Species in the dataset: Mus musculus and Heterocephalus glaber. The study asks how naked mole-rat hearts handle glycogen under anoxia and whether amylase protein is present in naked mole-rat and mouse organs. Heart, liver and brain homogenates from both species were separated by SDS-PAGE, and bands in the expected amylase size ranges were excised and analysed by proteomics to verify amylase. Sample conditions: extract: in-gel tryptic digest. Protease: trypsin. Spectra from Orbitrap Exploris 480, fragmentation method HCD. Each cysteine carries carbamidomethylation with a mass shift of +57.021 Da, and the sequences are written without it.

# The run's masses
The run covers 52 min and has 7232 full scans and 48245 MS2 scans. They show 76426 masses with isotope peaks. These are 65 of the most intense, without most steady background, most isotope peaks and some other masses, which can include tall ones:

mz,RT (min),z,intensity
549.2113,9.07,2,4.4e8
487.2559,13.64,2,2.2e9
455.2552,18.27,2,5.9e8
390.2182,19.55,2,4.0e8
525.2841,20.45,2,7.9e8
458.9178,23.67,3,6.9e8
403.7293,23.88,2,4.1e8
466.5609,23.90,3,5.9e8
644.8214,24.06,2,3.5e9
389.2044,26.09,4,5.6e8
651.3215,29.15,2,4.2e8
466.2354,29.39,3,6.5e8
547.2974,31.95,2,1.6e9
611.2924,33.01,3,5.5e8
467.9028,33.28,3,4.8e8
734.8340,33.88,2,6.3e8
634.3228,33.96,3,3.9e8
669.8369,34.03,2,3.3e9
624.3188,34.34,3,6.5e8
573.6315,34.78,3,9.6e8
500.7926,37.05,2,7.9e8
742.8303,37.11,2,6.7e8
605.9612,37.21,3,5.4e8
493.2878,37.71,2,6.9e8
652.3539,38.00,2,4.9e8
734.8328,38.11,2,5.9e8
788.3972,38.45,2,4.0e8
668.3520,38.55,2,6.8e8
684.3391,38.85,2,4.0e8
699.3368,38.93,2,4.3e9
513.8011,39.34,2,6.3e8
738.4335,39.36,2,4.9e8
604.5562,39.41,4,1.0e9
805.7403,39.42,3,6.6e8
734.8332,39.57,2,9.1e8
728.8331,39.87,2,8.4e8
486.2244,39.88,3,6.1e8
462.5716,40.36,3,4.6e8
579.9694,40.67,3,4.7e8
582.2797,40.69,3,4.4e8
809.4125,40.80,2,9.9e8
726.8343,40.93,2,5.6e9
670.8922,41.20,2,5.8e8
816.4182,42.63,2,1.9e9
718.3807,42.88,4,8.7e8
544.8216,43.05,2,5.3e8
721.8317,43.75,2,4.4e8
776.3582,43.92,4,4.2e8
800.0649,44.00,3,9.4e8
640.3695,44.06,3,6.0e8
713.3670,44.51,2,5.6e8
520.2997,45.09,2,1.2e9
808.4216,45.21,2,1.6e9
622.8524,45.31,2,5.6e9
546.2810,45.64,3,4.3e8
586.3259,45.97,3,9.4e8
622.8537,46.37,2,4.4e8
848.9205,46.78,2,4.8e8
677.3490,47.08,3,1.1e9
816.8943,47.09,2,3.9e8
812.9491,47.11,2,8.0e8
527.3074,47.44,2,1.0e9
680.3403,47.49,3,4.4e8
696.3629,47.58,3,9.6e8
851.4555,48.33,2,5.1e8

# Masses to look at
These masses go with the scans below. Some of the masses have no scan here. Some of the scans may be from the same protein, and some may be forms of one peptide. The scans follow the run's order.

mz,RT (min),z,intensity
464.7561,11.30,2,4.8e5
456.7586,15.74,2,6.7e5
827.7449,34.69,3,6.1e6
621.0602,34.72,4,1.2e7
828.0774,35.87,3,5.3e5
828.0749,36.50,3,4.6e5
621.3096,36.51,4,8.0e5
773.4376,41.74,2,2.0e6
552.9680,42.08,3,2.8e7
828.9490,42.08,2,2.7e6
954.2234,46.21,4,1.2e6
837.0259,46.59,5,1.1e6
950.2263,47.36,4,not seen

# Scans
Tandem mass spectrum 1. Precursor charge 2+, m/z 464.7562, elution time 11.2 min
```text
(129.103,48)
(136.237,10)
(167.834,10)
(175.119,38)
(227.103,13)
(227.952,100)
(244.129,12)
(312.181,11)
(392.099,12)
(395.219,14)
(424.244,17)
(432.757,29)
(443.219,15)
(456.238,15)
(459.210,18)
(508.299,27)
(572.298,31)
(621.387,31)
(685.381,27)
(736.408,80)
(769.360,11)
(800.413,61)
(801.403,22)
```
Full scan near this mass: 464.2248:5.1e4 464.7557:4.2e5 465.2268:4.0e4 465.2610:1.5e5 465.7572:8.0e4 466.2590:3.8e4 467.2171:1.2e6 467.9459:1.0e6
Fragment ions: 175.119 is y1 +R, 312.181 is y2 +H, 459.210 is y3 +M[Oxidation], 572.298 is y4 +L, 685.381 is y5 +I, 800.413 is y6 +D, 244.129 is b2 +KD, 508.299 is y4-CH4SO, 621.387 is y5-CH4SO, 736.408 is y6-CH4SO, 227.103 is b2-NH3, 432.757 is precursor-CH4SO^2+, 456.238 is precursor-NH3^2+
Candidate peptides:
1. KDILM[Oxidation]HR (0.99)
From: Cytosolic non-specific dipeptidase (Cndp2, Q9D1A2, Mus musculus)

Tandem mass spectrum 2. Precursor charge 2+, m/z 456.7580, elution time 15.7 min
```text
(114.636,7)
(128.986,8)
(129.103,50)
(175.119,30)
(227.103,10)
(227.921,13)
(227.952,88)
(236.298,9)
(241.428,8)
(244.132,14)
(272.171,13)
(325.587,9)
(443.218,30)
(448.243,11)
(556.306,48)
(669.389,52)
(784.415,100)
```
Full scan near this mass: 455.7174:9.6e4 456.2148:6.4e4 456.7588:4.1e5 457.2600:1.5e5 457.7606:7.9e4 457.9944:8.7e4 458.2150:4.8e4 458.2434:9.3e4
Relative to scan 1, this peptide measures about 16.00 Da lighter. Shared peaks include that scan's b2 and y1. Moved by the same mass: scan 1's y3 to 443.218, y4 to 556.306, y5 to 669.389, y6 to 784.415.
Fragment ions: 175.119 is y1 +R, 443.218 is y3 +MH, 556.306 is y4 +L, 669.389 is y5 +I, 784.415 is y6 +D, 244.132 is b2 +KD, 227.103 is b2-NH3, 448.243 is precursor-NH3^2+
Candidate peptides:
1. KDILMHR (0.99)
From: Cytosolic non-specific dipeptidase (Cndp2, Q9D1A2, Mus musculus)

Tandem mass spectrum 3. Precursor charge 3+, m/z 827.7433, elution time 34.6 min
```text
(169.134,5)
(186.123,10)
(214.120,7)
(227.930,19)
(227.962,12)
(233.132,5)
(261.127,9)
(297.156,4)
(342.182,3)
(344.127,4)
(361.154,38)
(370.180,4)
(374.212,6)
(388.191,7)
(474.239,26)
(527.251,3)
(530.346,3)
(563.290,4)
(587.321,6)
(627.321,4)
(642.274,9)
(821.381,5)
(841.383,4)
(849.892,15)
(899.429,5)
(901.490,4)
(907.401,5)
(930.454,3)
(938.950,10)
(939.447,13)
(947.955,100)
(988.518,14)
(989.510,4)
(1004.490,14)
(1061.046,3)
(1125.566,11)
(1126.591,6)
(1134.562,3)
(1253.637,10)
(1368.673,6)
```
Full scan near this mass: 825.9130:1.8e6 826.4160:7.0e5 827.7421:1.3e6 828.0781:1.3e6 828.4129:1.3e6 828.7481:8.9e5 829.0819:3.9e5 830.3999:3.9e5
Fragment ions: 530.346 is y4, 901.490 is y7 +QNE, 988.518 is y8 +S, 1125.566 is y9 +H, 563.290 is y9^2+, 1253.637 is y11 +GA, 627.321 is y11^2+, 1368.673 is y12 +D, 821.381 is y15^2+ +SAD, 849.892 is y16^2+ +G, 899.429 is y17^2+ +V, 947.955 is y18^2+ +P, 1004.490 is y19^2+ +L, 1061.046 is y20^2+ +L, 1134.562 is y21^2+ +M[Oxidation], 214.120 is b2 +NV, 361.154 is b3 +M[Oxidation], 474.239 is b4 +L, 587.321 is b5 +L, 841.383 is y16-NH3^2+, 938.950 is y18-H2O^2+, 939.447 is y18-NH3^2+, 297.156 is b3-CH4SO, 344.127 is b3-NH3, 186.123 is a2, 233.132 is internal M[Oxidation]L-CO, 261.127 is internal M[Oxidation]L, 374.212 is internal M[Oxidation]LL
Candidate peptides:
1. NVM[Oxidation]LLPVGSADDGAHSQNEKLNR (0.99)
From: Cytosolic non-specific dipeptidase (Cndp2, Q9D1A2, Mus musculus)

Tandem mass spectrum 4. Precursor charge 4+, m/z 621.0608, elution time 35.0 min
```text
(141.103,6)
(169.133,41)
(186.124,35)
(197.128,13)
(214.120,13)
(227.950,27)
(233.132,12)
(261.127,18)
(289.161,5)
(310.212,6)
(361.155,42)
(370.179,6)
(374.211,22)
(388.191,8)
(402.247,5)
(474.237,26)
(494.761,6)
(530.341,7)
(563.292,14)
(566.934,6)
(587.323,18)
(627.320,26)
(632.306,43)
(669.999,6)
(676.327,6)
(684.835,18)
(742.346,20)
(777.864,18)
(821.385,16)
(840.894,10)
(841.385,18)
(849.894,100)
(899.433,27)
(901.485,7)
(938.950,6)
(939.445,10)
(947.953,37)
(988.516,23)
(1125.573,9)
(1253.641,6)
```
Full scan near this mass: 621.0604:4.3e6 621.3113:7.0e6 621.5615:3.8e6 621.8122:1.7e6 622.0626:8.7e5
Same neutral mass as scan 3, in a different charge state and at about the same time. The peaks in common include scan 3's y9, y9^2+, y11, y11^2+, y15^2+, y16^2+, y17^2+ and y18^2+.
Fragment ions: 289.161 is y2 +NR, 402.247 is y3 +L, 530.341 is y4 +K, 901.485 is y7 +QNE, 988.516 is y8 +S, 494.761 is y8^2+, 1125.573 is y9 +H, 563.292 is y9^2+, 1253.641 is y11 +GA, 627.320 is y11^2+, 684.835 is y12^2+ +D, 742.346 is y13^2+ +D, 777.864 is y14^2+ +A, 821.385 is y15^2+ +S, 849.894 is y16^2+ +G, 566.934 is y16^3+, 899.433 is y17^2+ +V, 947.953 is y18^2+ +P, 632.306 is y18^3+, 669.999 is y19^3+ +L, 214.120 is b2 +NV, 361.155 is b3 +M[Oxidation], 474.237 is b4 +L, 587.323 is b5 +L, 676.327 is y12-NH3^2+, 840.894 is y16-H2O^2+, 841.385 is y16-NH3^2+, 938.950 is y18-H2O^2+, 939.445 is y18-NH3^2+, 186.124 is a2, 169.133 is internal PV-CO, 197.128 is internal PV, 233.132 is internal M[Oxidation]L-CO, 261.127 is internal M[Oxidation]L, 310.212 is internal LPV, 374.211 is internal M[Oxidation]LL
Candidate peptides:
1. NVM[Oxidation]LLPVGSADDGAHSQNEKLNR (0.99)
From: Cytosolic non-specific dipeptidase (Cndp2, Q9D1A2, Mus musculus)

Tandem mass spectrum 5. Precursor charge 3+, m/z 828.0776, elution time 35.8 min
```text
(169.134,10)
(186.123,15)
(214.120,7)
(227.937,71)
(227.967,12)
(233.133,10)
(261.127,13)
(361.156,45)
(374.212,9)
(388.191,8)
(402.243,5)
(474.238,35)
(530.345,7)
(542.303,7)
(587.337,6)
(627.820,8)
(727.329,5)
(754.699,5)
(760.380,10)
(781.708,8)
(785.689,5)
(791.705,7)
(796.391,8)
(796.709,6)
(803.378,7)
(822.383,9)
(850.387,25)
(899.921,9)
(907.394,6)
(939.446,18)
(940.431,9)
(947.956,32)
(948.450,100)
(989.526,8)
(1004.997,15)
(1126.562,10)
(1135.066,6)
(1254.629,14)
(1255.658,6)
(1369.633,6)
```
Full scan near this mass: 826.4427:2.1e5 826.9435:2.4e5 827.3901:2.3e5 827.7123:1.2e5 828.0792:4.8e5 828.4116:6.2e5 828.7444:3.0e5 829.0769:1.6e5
Fragment ions: 402.243 is y3 +LNR, 530.345 is y4 +K, 1126.562 is y9, 1254.629 is y11 +GA, 627.820 is y11^2+, 1369.633 is y12 +D, 850.387 is y16^2+, 899.921 is y17^2+ +V, 948.450 is y18^2+ +P, 1004.997 is y19^2+ +L, 1135.066 is y21^2+ +M[Oxidation]L, 214.120 is b2 +NV, 361.156 is b3 +M[Oxidation], 474.238 is b4 +L, 939.446 is y18-H2O^2+, 186.123 is a2, 822.383 is precursor-NH3^3+, 233.133 is internal M[Oxidation]L-CO, 261.127 is internal M[Oxidation]L, 374.212 is internal M[Oxidation]LL
Candidate peptides:
1. NVM[Oxidation]LLPVGSADDGAHSQN[Deamidated]EKLNR (0.45)
2. NVM[Oxidation]LLPVGSADDGAHSQ[Deamidated]NEKLNR (0.40)
These differ only in where the modification sits.
From: Cytosolic non-specific dipeptidase (Cndp2, Q9D1A2, Mus musculus)

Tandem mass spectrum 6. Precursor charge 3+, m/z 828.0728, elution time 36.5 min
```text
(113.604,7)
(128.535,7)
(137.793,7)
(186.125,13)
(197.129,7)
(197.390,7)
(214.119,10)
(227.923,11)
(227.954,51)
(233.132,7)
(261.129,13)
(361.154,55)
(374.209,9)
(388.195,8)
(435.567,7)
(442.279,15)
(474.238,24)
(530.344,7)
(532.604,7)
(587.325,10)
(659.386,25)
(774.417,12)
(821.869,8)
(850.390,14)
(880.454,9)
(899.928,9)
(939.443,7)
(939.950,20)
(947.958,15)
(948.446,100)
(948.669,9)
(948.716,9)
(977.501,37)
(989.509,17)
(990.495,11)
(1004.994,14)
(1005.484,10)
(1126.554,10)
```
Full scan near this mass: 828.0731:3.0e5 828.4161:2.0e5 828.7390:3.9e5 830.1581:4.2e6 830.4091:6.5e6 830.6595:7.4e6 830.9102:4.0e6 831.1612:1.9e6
Against scan 4, this peptide measures about 0.98 Da heavier. Shared peaks include that scan's b2, b3, b4, b5 and y4. Moved by the same mass, divided by the ion's charge: that scan's y8 to 989.509, y9 to 1126.554, y15^2+ to 821.869, y16^2+ to 850.390, y17^2+ to 899.928.
Fragment ions: 530.344 is y4, 659.386 is y5 +E, 774.417 is y6 +N[Deamidated], 989.509 is y8 +SQ, 1126.554 is y9 +H, 821.869 is y15^2+, 850.390 is y16^2+ +G, 899.928 is y17^2+ +V, 948.446 is y18^2+ +P, 1004.994 is y19^2+ +L, 214.119 is b2 +NV, 361.154 is b3 +M[Oxidation], 474.238 is b4 +L, 587.325 is b5 +L, 939.443 is y18-H2O^2+, 939.950 is y18-NH3^2+, 186.125 is a2, 197.129 is internal PV, 233.132 is internal M[Oxidation]L-CO, 261.129 is internal M[Oxidation]L, 374.209 is internal M[Oxidation]LL
Candidate peptides:
1. NVM[Oxidation]LLPVGSADDGAHSQN[Deamidated]EKLNR (0.95)
From: Cytosolic non-specific dipeptidase (Cndp2, Q9D1A2, Mus musculus)

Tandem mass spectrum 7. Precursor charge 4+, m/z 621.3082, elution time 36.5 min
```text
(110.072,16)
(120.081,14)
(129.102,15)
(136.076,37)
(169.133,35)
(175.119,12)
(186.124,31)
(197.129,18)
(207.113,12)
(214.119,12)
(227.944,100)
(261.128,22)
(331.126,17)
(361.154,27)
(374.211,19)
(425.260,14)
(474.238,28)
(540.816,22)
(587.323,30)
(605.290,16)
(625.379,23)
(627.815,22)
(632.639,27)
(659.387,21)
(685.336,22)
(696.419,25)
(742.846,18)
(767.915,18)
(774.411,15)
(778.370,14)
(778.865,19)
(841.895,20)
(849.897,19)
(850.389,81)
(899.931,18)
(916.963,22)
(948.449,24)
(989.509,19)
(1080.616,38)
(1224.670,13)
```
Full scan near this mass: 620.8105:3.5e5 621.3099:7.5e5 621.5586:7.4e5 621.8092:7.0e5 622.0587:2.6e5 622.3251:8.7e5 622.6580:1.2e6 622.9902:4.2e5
The same neutral mass as scan 6, in a different charge state and at about the same time. The peaks in common include that scan's b4, b5, y5, y6, y8, y16^2+, y17^2+ and y18^2+.
Fragment ions: 175.119 is y1 +R, 659.387 is y5, 774.411 is y6 +N[Deamidated], 989.509 is y8 +SQ, 627.815 is y11^2+ +GAH, 685.336 is y12^2+ +D, 742.846 is y13^2+ +D, 778.370 is y14^2+ +A, 850.389 is y16^2+ +GS, 899.931 is y17^2+ +V, 948.449 is y18^2+ +P, 632.639 is y18^3+, 214.119 is b2 +NV, 361.154 is b3 +M[Oxidation], 474.238 is b4 +L, 587.323 is b5 +L, 186.124 is a2, 169.133 is internal PV-CO, 197.129 is internal PV, 261.128 is internal M[Oxidation]L, 331.126 is internal SQN[Deamidated], 374.211 is internal M[Oxidation]LL, 110.072 is Imm-H, 778.865 is y14^2+ isotope
Candidate peptides:
1. NVM[Oxidation]LLPVGSADDGAHSQN[Deamidated]EKLNR (0.90)
2. NVM[Oxidation]LLPVGSADDGAHSQNEKLN[Deamidated]R (0.05)
These differ only in where the modification sits.
From: Cytosolic non-specific dipeptidase (Cndp2, Q9D1A2, Mus musculus)

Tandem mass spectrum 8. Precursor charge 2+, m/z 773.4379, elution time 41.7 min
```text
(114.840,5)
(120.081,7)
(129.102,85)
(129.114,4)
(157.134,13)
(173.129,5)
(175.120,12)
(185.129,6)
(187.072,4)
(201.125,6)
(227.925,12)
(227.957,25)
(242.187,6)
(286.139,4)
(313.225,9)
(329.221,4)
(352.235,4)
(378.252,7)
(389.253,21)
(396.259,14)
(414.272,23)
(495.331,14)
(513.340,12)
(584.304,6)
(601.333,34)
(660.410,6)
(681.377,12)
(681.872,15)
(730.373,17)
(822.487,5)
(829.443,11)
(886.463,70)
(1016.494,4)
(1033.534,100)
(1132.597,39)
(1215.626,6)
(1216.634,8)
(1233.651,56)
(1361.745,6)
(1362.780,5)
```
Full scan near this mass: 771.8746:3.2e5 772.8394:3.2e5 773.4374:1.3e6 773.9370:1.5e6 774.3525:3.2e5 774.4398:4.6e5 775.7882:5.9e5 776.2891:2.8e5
Fragment ions: 175.120 is y1 +R, 389.253 is y3 +LT, 601.333 is y5 +PD, 730.373 is y6 +E, 829.443 is y7 +V, 886.463 is y8 +G, 1033.534 is y9 +F, 1132.597 is y10 +V, 1233.651 is y11 +T, 1361.745 is y12 +K, 681.377 is y12^2+, 185.129 is b2 +AL, 313.225 is b3 +K, 414.272 is b4 +T, 513.340 is b5 +V, 660.410 is b6 +F, 584.304 is y5-NH3, 1216.634 is y11-NH3, 396.259 is b4-H2O, 495.331 is b5-H2O, 157.134 is a2, 173.129 is internal TV-CO, 201.125 is internal TV, 242.187 is internal LK, 286.139 is internal GVE, 329.221 is internal KTV, 120.081 is Imm-F, 129.114 is Imm-R
Candidate peptides:
1. ALKTVFGVEPDLTR (0.99)
From: Cytosolic non-specific dipeptidase (Cndp2, Q9D1A2, Mus musculus)

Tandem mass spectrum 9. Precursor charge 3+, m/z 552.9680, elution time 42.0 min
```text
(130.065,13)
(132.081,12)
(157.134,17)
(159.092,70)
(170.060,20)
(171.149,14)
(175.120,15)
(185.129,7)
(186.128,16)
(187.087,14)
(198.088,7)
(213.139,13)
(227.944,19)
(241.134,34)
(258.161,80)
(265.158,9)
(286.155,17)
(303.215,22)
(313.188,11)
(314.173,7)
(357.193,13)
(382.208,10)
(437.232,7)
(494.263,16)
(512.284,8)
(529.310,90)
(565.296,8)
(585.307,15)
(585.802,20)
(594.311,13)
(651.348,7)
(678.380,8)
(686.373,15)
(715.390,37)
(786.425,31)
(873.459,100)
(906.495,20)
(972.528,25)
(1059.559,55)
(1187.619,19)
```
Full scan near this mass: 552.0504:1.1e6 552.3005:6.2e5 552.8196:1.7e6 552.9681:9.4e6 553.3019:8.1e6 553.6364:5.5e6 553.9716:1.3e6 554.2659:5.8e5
Fragment ions: 175.120 is y1 +R, 303.215 is y2 +K, 529.310 is y4 +PE, 265.158 is y4^2+, 715.390 is y5 +W, 786.425 is y6 +A, 873.459 is y7 +S, 437.232 is y7^2+, 972.528 is y8 +V, 1059.559 is y9 +S, 1187.619 is y10 +Q, 594.311 is y10^2+, 686.373 is y12^2+ +AI, 286.155 is b2 +WV, 357.193 is b3 +A, 512.284 is y4-NH3, 585.307 is y10-H2O^2+, 585.802 is y10-NH3^2+, 258.161 is a2, 157.134 is internal AI-CO, 185.129 is internal AI, 313.188 is internal AIQ, 159.092 is Imm-W
Candidate peptides:
1. WVAIQSVSAWPEKR (0.99)
From: Cytosolic non-specific dipeptidase (Cndp2, Q9D1A2, Mus musculus)

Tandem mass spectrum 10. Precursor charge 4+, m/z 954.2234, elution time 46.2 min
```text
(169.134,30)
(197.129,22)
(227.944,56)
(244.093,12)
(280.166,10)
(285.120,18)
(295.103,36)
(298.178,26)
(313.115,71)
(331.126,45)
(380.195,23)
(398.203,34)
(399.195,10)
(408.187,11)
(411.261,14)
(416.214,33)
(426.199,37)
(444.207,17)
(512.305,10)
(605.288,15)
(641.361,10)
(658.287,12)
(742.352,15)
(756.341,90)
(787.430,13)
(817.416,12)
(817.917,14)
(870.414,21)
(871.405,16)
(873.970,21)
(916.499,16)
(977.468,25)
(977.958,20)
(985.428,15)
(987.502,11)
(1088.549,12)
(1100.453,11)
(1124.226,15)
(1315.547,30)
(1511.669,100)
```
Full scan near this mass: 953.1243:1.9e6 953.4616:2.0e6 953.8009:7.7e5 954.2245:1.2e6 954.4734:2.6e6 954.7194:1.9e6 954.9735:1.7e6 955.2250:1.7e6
Fragment ions: 605.288 is y5, 742.352 is y6 +H, 870.414 is y8 +GA, 985.428 is y9 +D, 1100.453 is y10 +D, 1315.547 is y13 +GSA, 658.287 is y13^2+, 1511.669 is y15 +PV, 756.341 is y15^2+, 1124.226 is y32^3+, 244.093 is b3 +EGG, 331.126 is b4 +S, 444.207 is b5 +I, 313.115 is b4-H2O, 426.199 is b5-H2O, 416.214 is a5, 169.134 is internal PV-CO, 197.129 is internal PV, 280.166 is internal SIP-H2O, 298.178 is internal SIP, 411.261 is internal IPVT, 512.305 is internal PVTLT
Candidate peptides:
1. EGGSIPVTLTFQEATGKNVM[Oxidation]LLPVGSADDGAHSQNEK (0.90)
From: Cytosolic non-specific dipeptidase (Cndp2, Q9D1A2, Mus musculus)

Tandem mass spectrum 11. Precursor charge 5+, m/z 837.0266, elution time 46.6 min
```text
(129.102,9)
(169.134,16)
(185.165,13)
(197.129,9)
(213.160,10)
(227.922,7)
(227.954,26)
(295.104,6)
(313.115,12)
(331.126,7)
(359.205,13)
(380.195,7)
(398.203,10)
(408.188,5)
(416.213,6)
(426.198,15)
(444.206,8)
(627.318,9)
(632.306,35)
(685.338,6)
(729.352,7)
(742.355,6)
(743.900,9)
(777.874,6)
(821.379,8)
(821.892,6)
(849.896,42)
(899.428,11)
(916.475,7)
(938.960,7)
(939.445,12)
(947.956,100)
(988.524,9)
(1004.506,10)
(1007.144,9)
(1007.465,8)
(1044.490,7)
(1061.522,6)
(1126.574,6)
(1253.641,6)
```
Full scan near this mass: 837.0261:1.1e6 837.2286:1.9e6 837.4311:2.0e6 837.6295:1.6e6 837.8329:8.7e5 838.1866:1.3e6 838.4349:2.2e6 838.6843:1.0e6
Relative to scan 4, this peptide measures about 1699.88 Da heavier. The peaks in common include that scan's y11^2+, y13^2+, y14^2+, y15^2+, y16^2+, y17^2+, y18^2+ and y18^3+.
Fragment ions: 988.524 is y8, 1253.641 is y11 +GAH, 627.318 is y11^2+, 742.355 is y13^2+ +DD, 777.874 is y14^2+ +A, 821.379 is y15^2+ +S, 849.896 is y16^2+ +G, 899.428 is y17^2+ +V, 947.956 is y18^2+ +P, 632.306 is y18^3+, 1004.506 is y19^2+ +L, 1126.574 is y21^2+ +ML, 331.126 is b4, 444.206 is b5 +I, 938.960 is y18-H2O^2+, 939.445 is y18-NH3^2+, 313.115 is b4-H2O, 426.198 is b5-H2O, 416.213 is a5, 169.134 is internal PV-CO, 197.129 is internal PV
Candidate peptides:
1. EGGSIPVTLTFQEATGKNVMLLPVGSADDGAHSQNEKLNR (0.90)
From: Cytosolic non-specific dipeptidase (Cndp2, Q9D1A2, Mus musculus)

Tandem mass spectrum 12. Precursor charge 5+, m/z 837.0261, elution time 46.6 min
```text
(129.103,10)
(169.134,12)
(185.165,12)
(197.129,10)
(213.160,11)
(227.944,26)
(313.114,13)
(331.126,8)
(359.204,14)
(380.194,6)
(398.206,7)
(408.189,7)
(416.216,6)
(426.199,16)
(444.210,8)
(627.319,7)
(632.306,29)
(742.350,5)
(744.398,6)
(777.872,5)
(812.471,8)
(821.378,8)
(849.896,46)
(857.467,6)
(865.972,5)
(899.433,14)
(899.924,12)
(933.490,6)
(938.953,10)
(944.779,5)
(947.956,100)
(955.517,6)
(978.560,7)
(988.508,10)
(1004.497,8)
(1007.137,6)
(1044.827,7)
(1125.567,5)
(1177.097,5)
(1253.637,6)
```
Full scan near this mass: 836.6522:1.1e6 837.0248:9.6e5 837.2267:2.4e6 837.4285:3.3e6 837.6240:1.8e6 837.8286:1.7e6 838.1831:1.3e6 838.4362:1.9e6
Same precursor as scan 11 and at about the same time. The peaks in common include scan 11's y13^2+, y14^2+, y15^2+, y16^2+, y17^2+, y18^2+, y18^3+ and y19^2+.
Fragment ions: 1253.637 is y11, 627.319 is y11^2+, 742.350 is y13^2+ +DD, 777.872 is y14^2+ +A, 821.378 is y15^2+ +S, 849.896 is y16^2+ +G, 899.433 is y17^2+ +V, 947.956 is y18^2+ +P, 632.306 is y18^3+, 1004.497 is y19^2+ +L, 331.126 is b4, 444.210 is b5 +I, 955.517 is b10, 938.953 is y18-H2O^2+, 313.114 is b4-H2O, 426.199 is b5-H2O, 416.216 is a5, 169.134 is internal PV-CO, 197.129 is internal PV
Candidate peptides:
1. EGGSIPVTLTFQEATGKNVMLLPVGSADDGAHSQNEKLNR (0.90)
From: Cytosolic non-specific dipeptidase (Cndp2, Q9D1A2, Mus musculus)

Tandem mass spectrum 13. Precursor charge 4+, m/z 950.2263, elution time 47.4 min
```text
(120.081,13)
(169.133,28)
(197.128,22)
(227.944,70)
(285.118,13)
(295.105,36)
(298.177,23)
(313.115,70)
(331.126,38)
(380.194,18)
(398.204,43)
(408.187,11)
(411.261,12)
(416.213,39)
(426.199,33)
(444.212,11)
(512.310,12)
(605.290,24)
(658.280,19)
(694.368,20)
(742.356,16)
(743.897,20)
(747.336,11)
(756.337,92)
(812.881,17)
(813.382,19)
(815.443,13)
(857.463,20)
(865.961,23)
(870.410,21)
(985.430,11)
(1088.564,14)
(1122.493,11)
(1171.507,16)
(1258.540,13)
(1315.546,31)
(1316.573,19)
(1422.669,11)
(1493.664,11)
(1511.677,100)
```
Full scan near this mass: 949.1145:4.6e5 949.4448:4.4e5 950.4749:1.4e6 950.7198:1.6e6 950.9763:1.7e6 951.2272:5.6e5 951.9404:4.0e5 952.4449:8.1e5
Against scan 10, this peptide measures about 15.99 Da lighter. Recurring here: scan 10's y5, y6, y8, y9, y13, y13^2+, y15 and y15^2+.
Fragment ions: 605.290 is y5, 742.356 is y6 +H, 813.382 is y7 +A, 870.410 is y8 +G, 985.430 is y9 +D, 1171.507 is y11 +AD, 1258.540 is y12 +S, 1315.546 is y13 +G, 658.280 is y13^2+, 1511.677 is y15 +PV, 756.337 is y15^2+, 812.881 is y16^2+ +L, 331.126 is b4, 444.212 is b5 +I, 1493.664 is y15-H2O, 747.336 is y15-H2O^2+, 313.115 is b4-H2O, 426.199 is b5-H2O, 416.213 is a5, 169.133 is internal PV-CO, 197.128 is internal PV, 298.177 is internal SIP, 411.261 is internal IPVT, 512.310 is internal PVTLT, 120.081 is Imm-F
Candidate peptides:
1. EGGSIPVTLTFQEATGKNVMLLPVGSADDGAHSQNEK (0.90)
From: Cytosolic non-specific dipeptidase (Cndp2, Q9D1A2, Mus musculus)

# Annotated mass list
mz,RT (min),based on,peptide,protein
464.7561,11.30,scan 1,KDILM[Oxidation]HR,Cndp2
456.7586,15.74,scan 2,KDILMHR,Cndp2
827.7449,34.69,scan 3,NVM[Oxidation]LLPVGSADDGAHSQNEKLNR,Cndp2
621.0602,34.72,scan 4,NVM[Oxidation]LLPVGSADDGAHSQNEKLNR,Cndp2
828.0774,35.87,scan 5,NVM[Oxidation]LLPVGSADDGAHSQN[Deamidated]EKLNR (site uncertain),Cndp2
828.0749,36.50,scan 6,NVM[Oxidation]LLPVGSADDGAHSQN[Deamidated]EKLNR,Cndp2
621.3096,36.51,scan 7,NVM[Oxidation]LLPVGSADDGAHSQN[Deamidated]EKLNR (site uncertain),Cndp2
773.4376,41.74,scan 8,ALKTVFGVEPDLTR,Cndp2
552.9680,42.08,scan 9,WVAIQSVSAWPEKR,Cndp2
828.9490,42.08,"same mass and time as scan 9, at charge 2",WVAIQSVSAWPEKR,Cndp2
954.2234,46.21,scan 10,EGGSIPVTLTFQEATGKNVM[Oxidation]LLPVGSADDGAHSQNEK,Cndp2
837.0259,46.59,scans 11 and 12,EGGSIPVTLTFQEATGKNVMLLPVGSADDGAHSQNEKLNR,Cndp2
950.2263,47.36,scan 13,EGGSIPVTLTFQEATGKNVMLLPVGSADDGAHSQNEK,Cndp2

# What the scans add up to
- Scans 1, 2, 3, 4, 5, 6, 7, 8, 9, 10, 11, 12 and 13: 6 peptides of Cytosolic non-specific dipeptidase (Cndp2, Q9D1A2, Mus musculus). These scans cover residues 25-38, 302-308 and 400-453 of its 475 residues.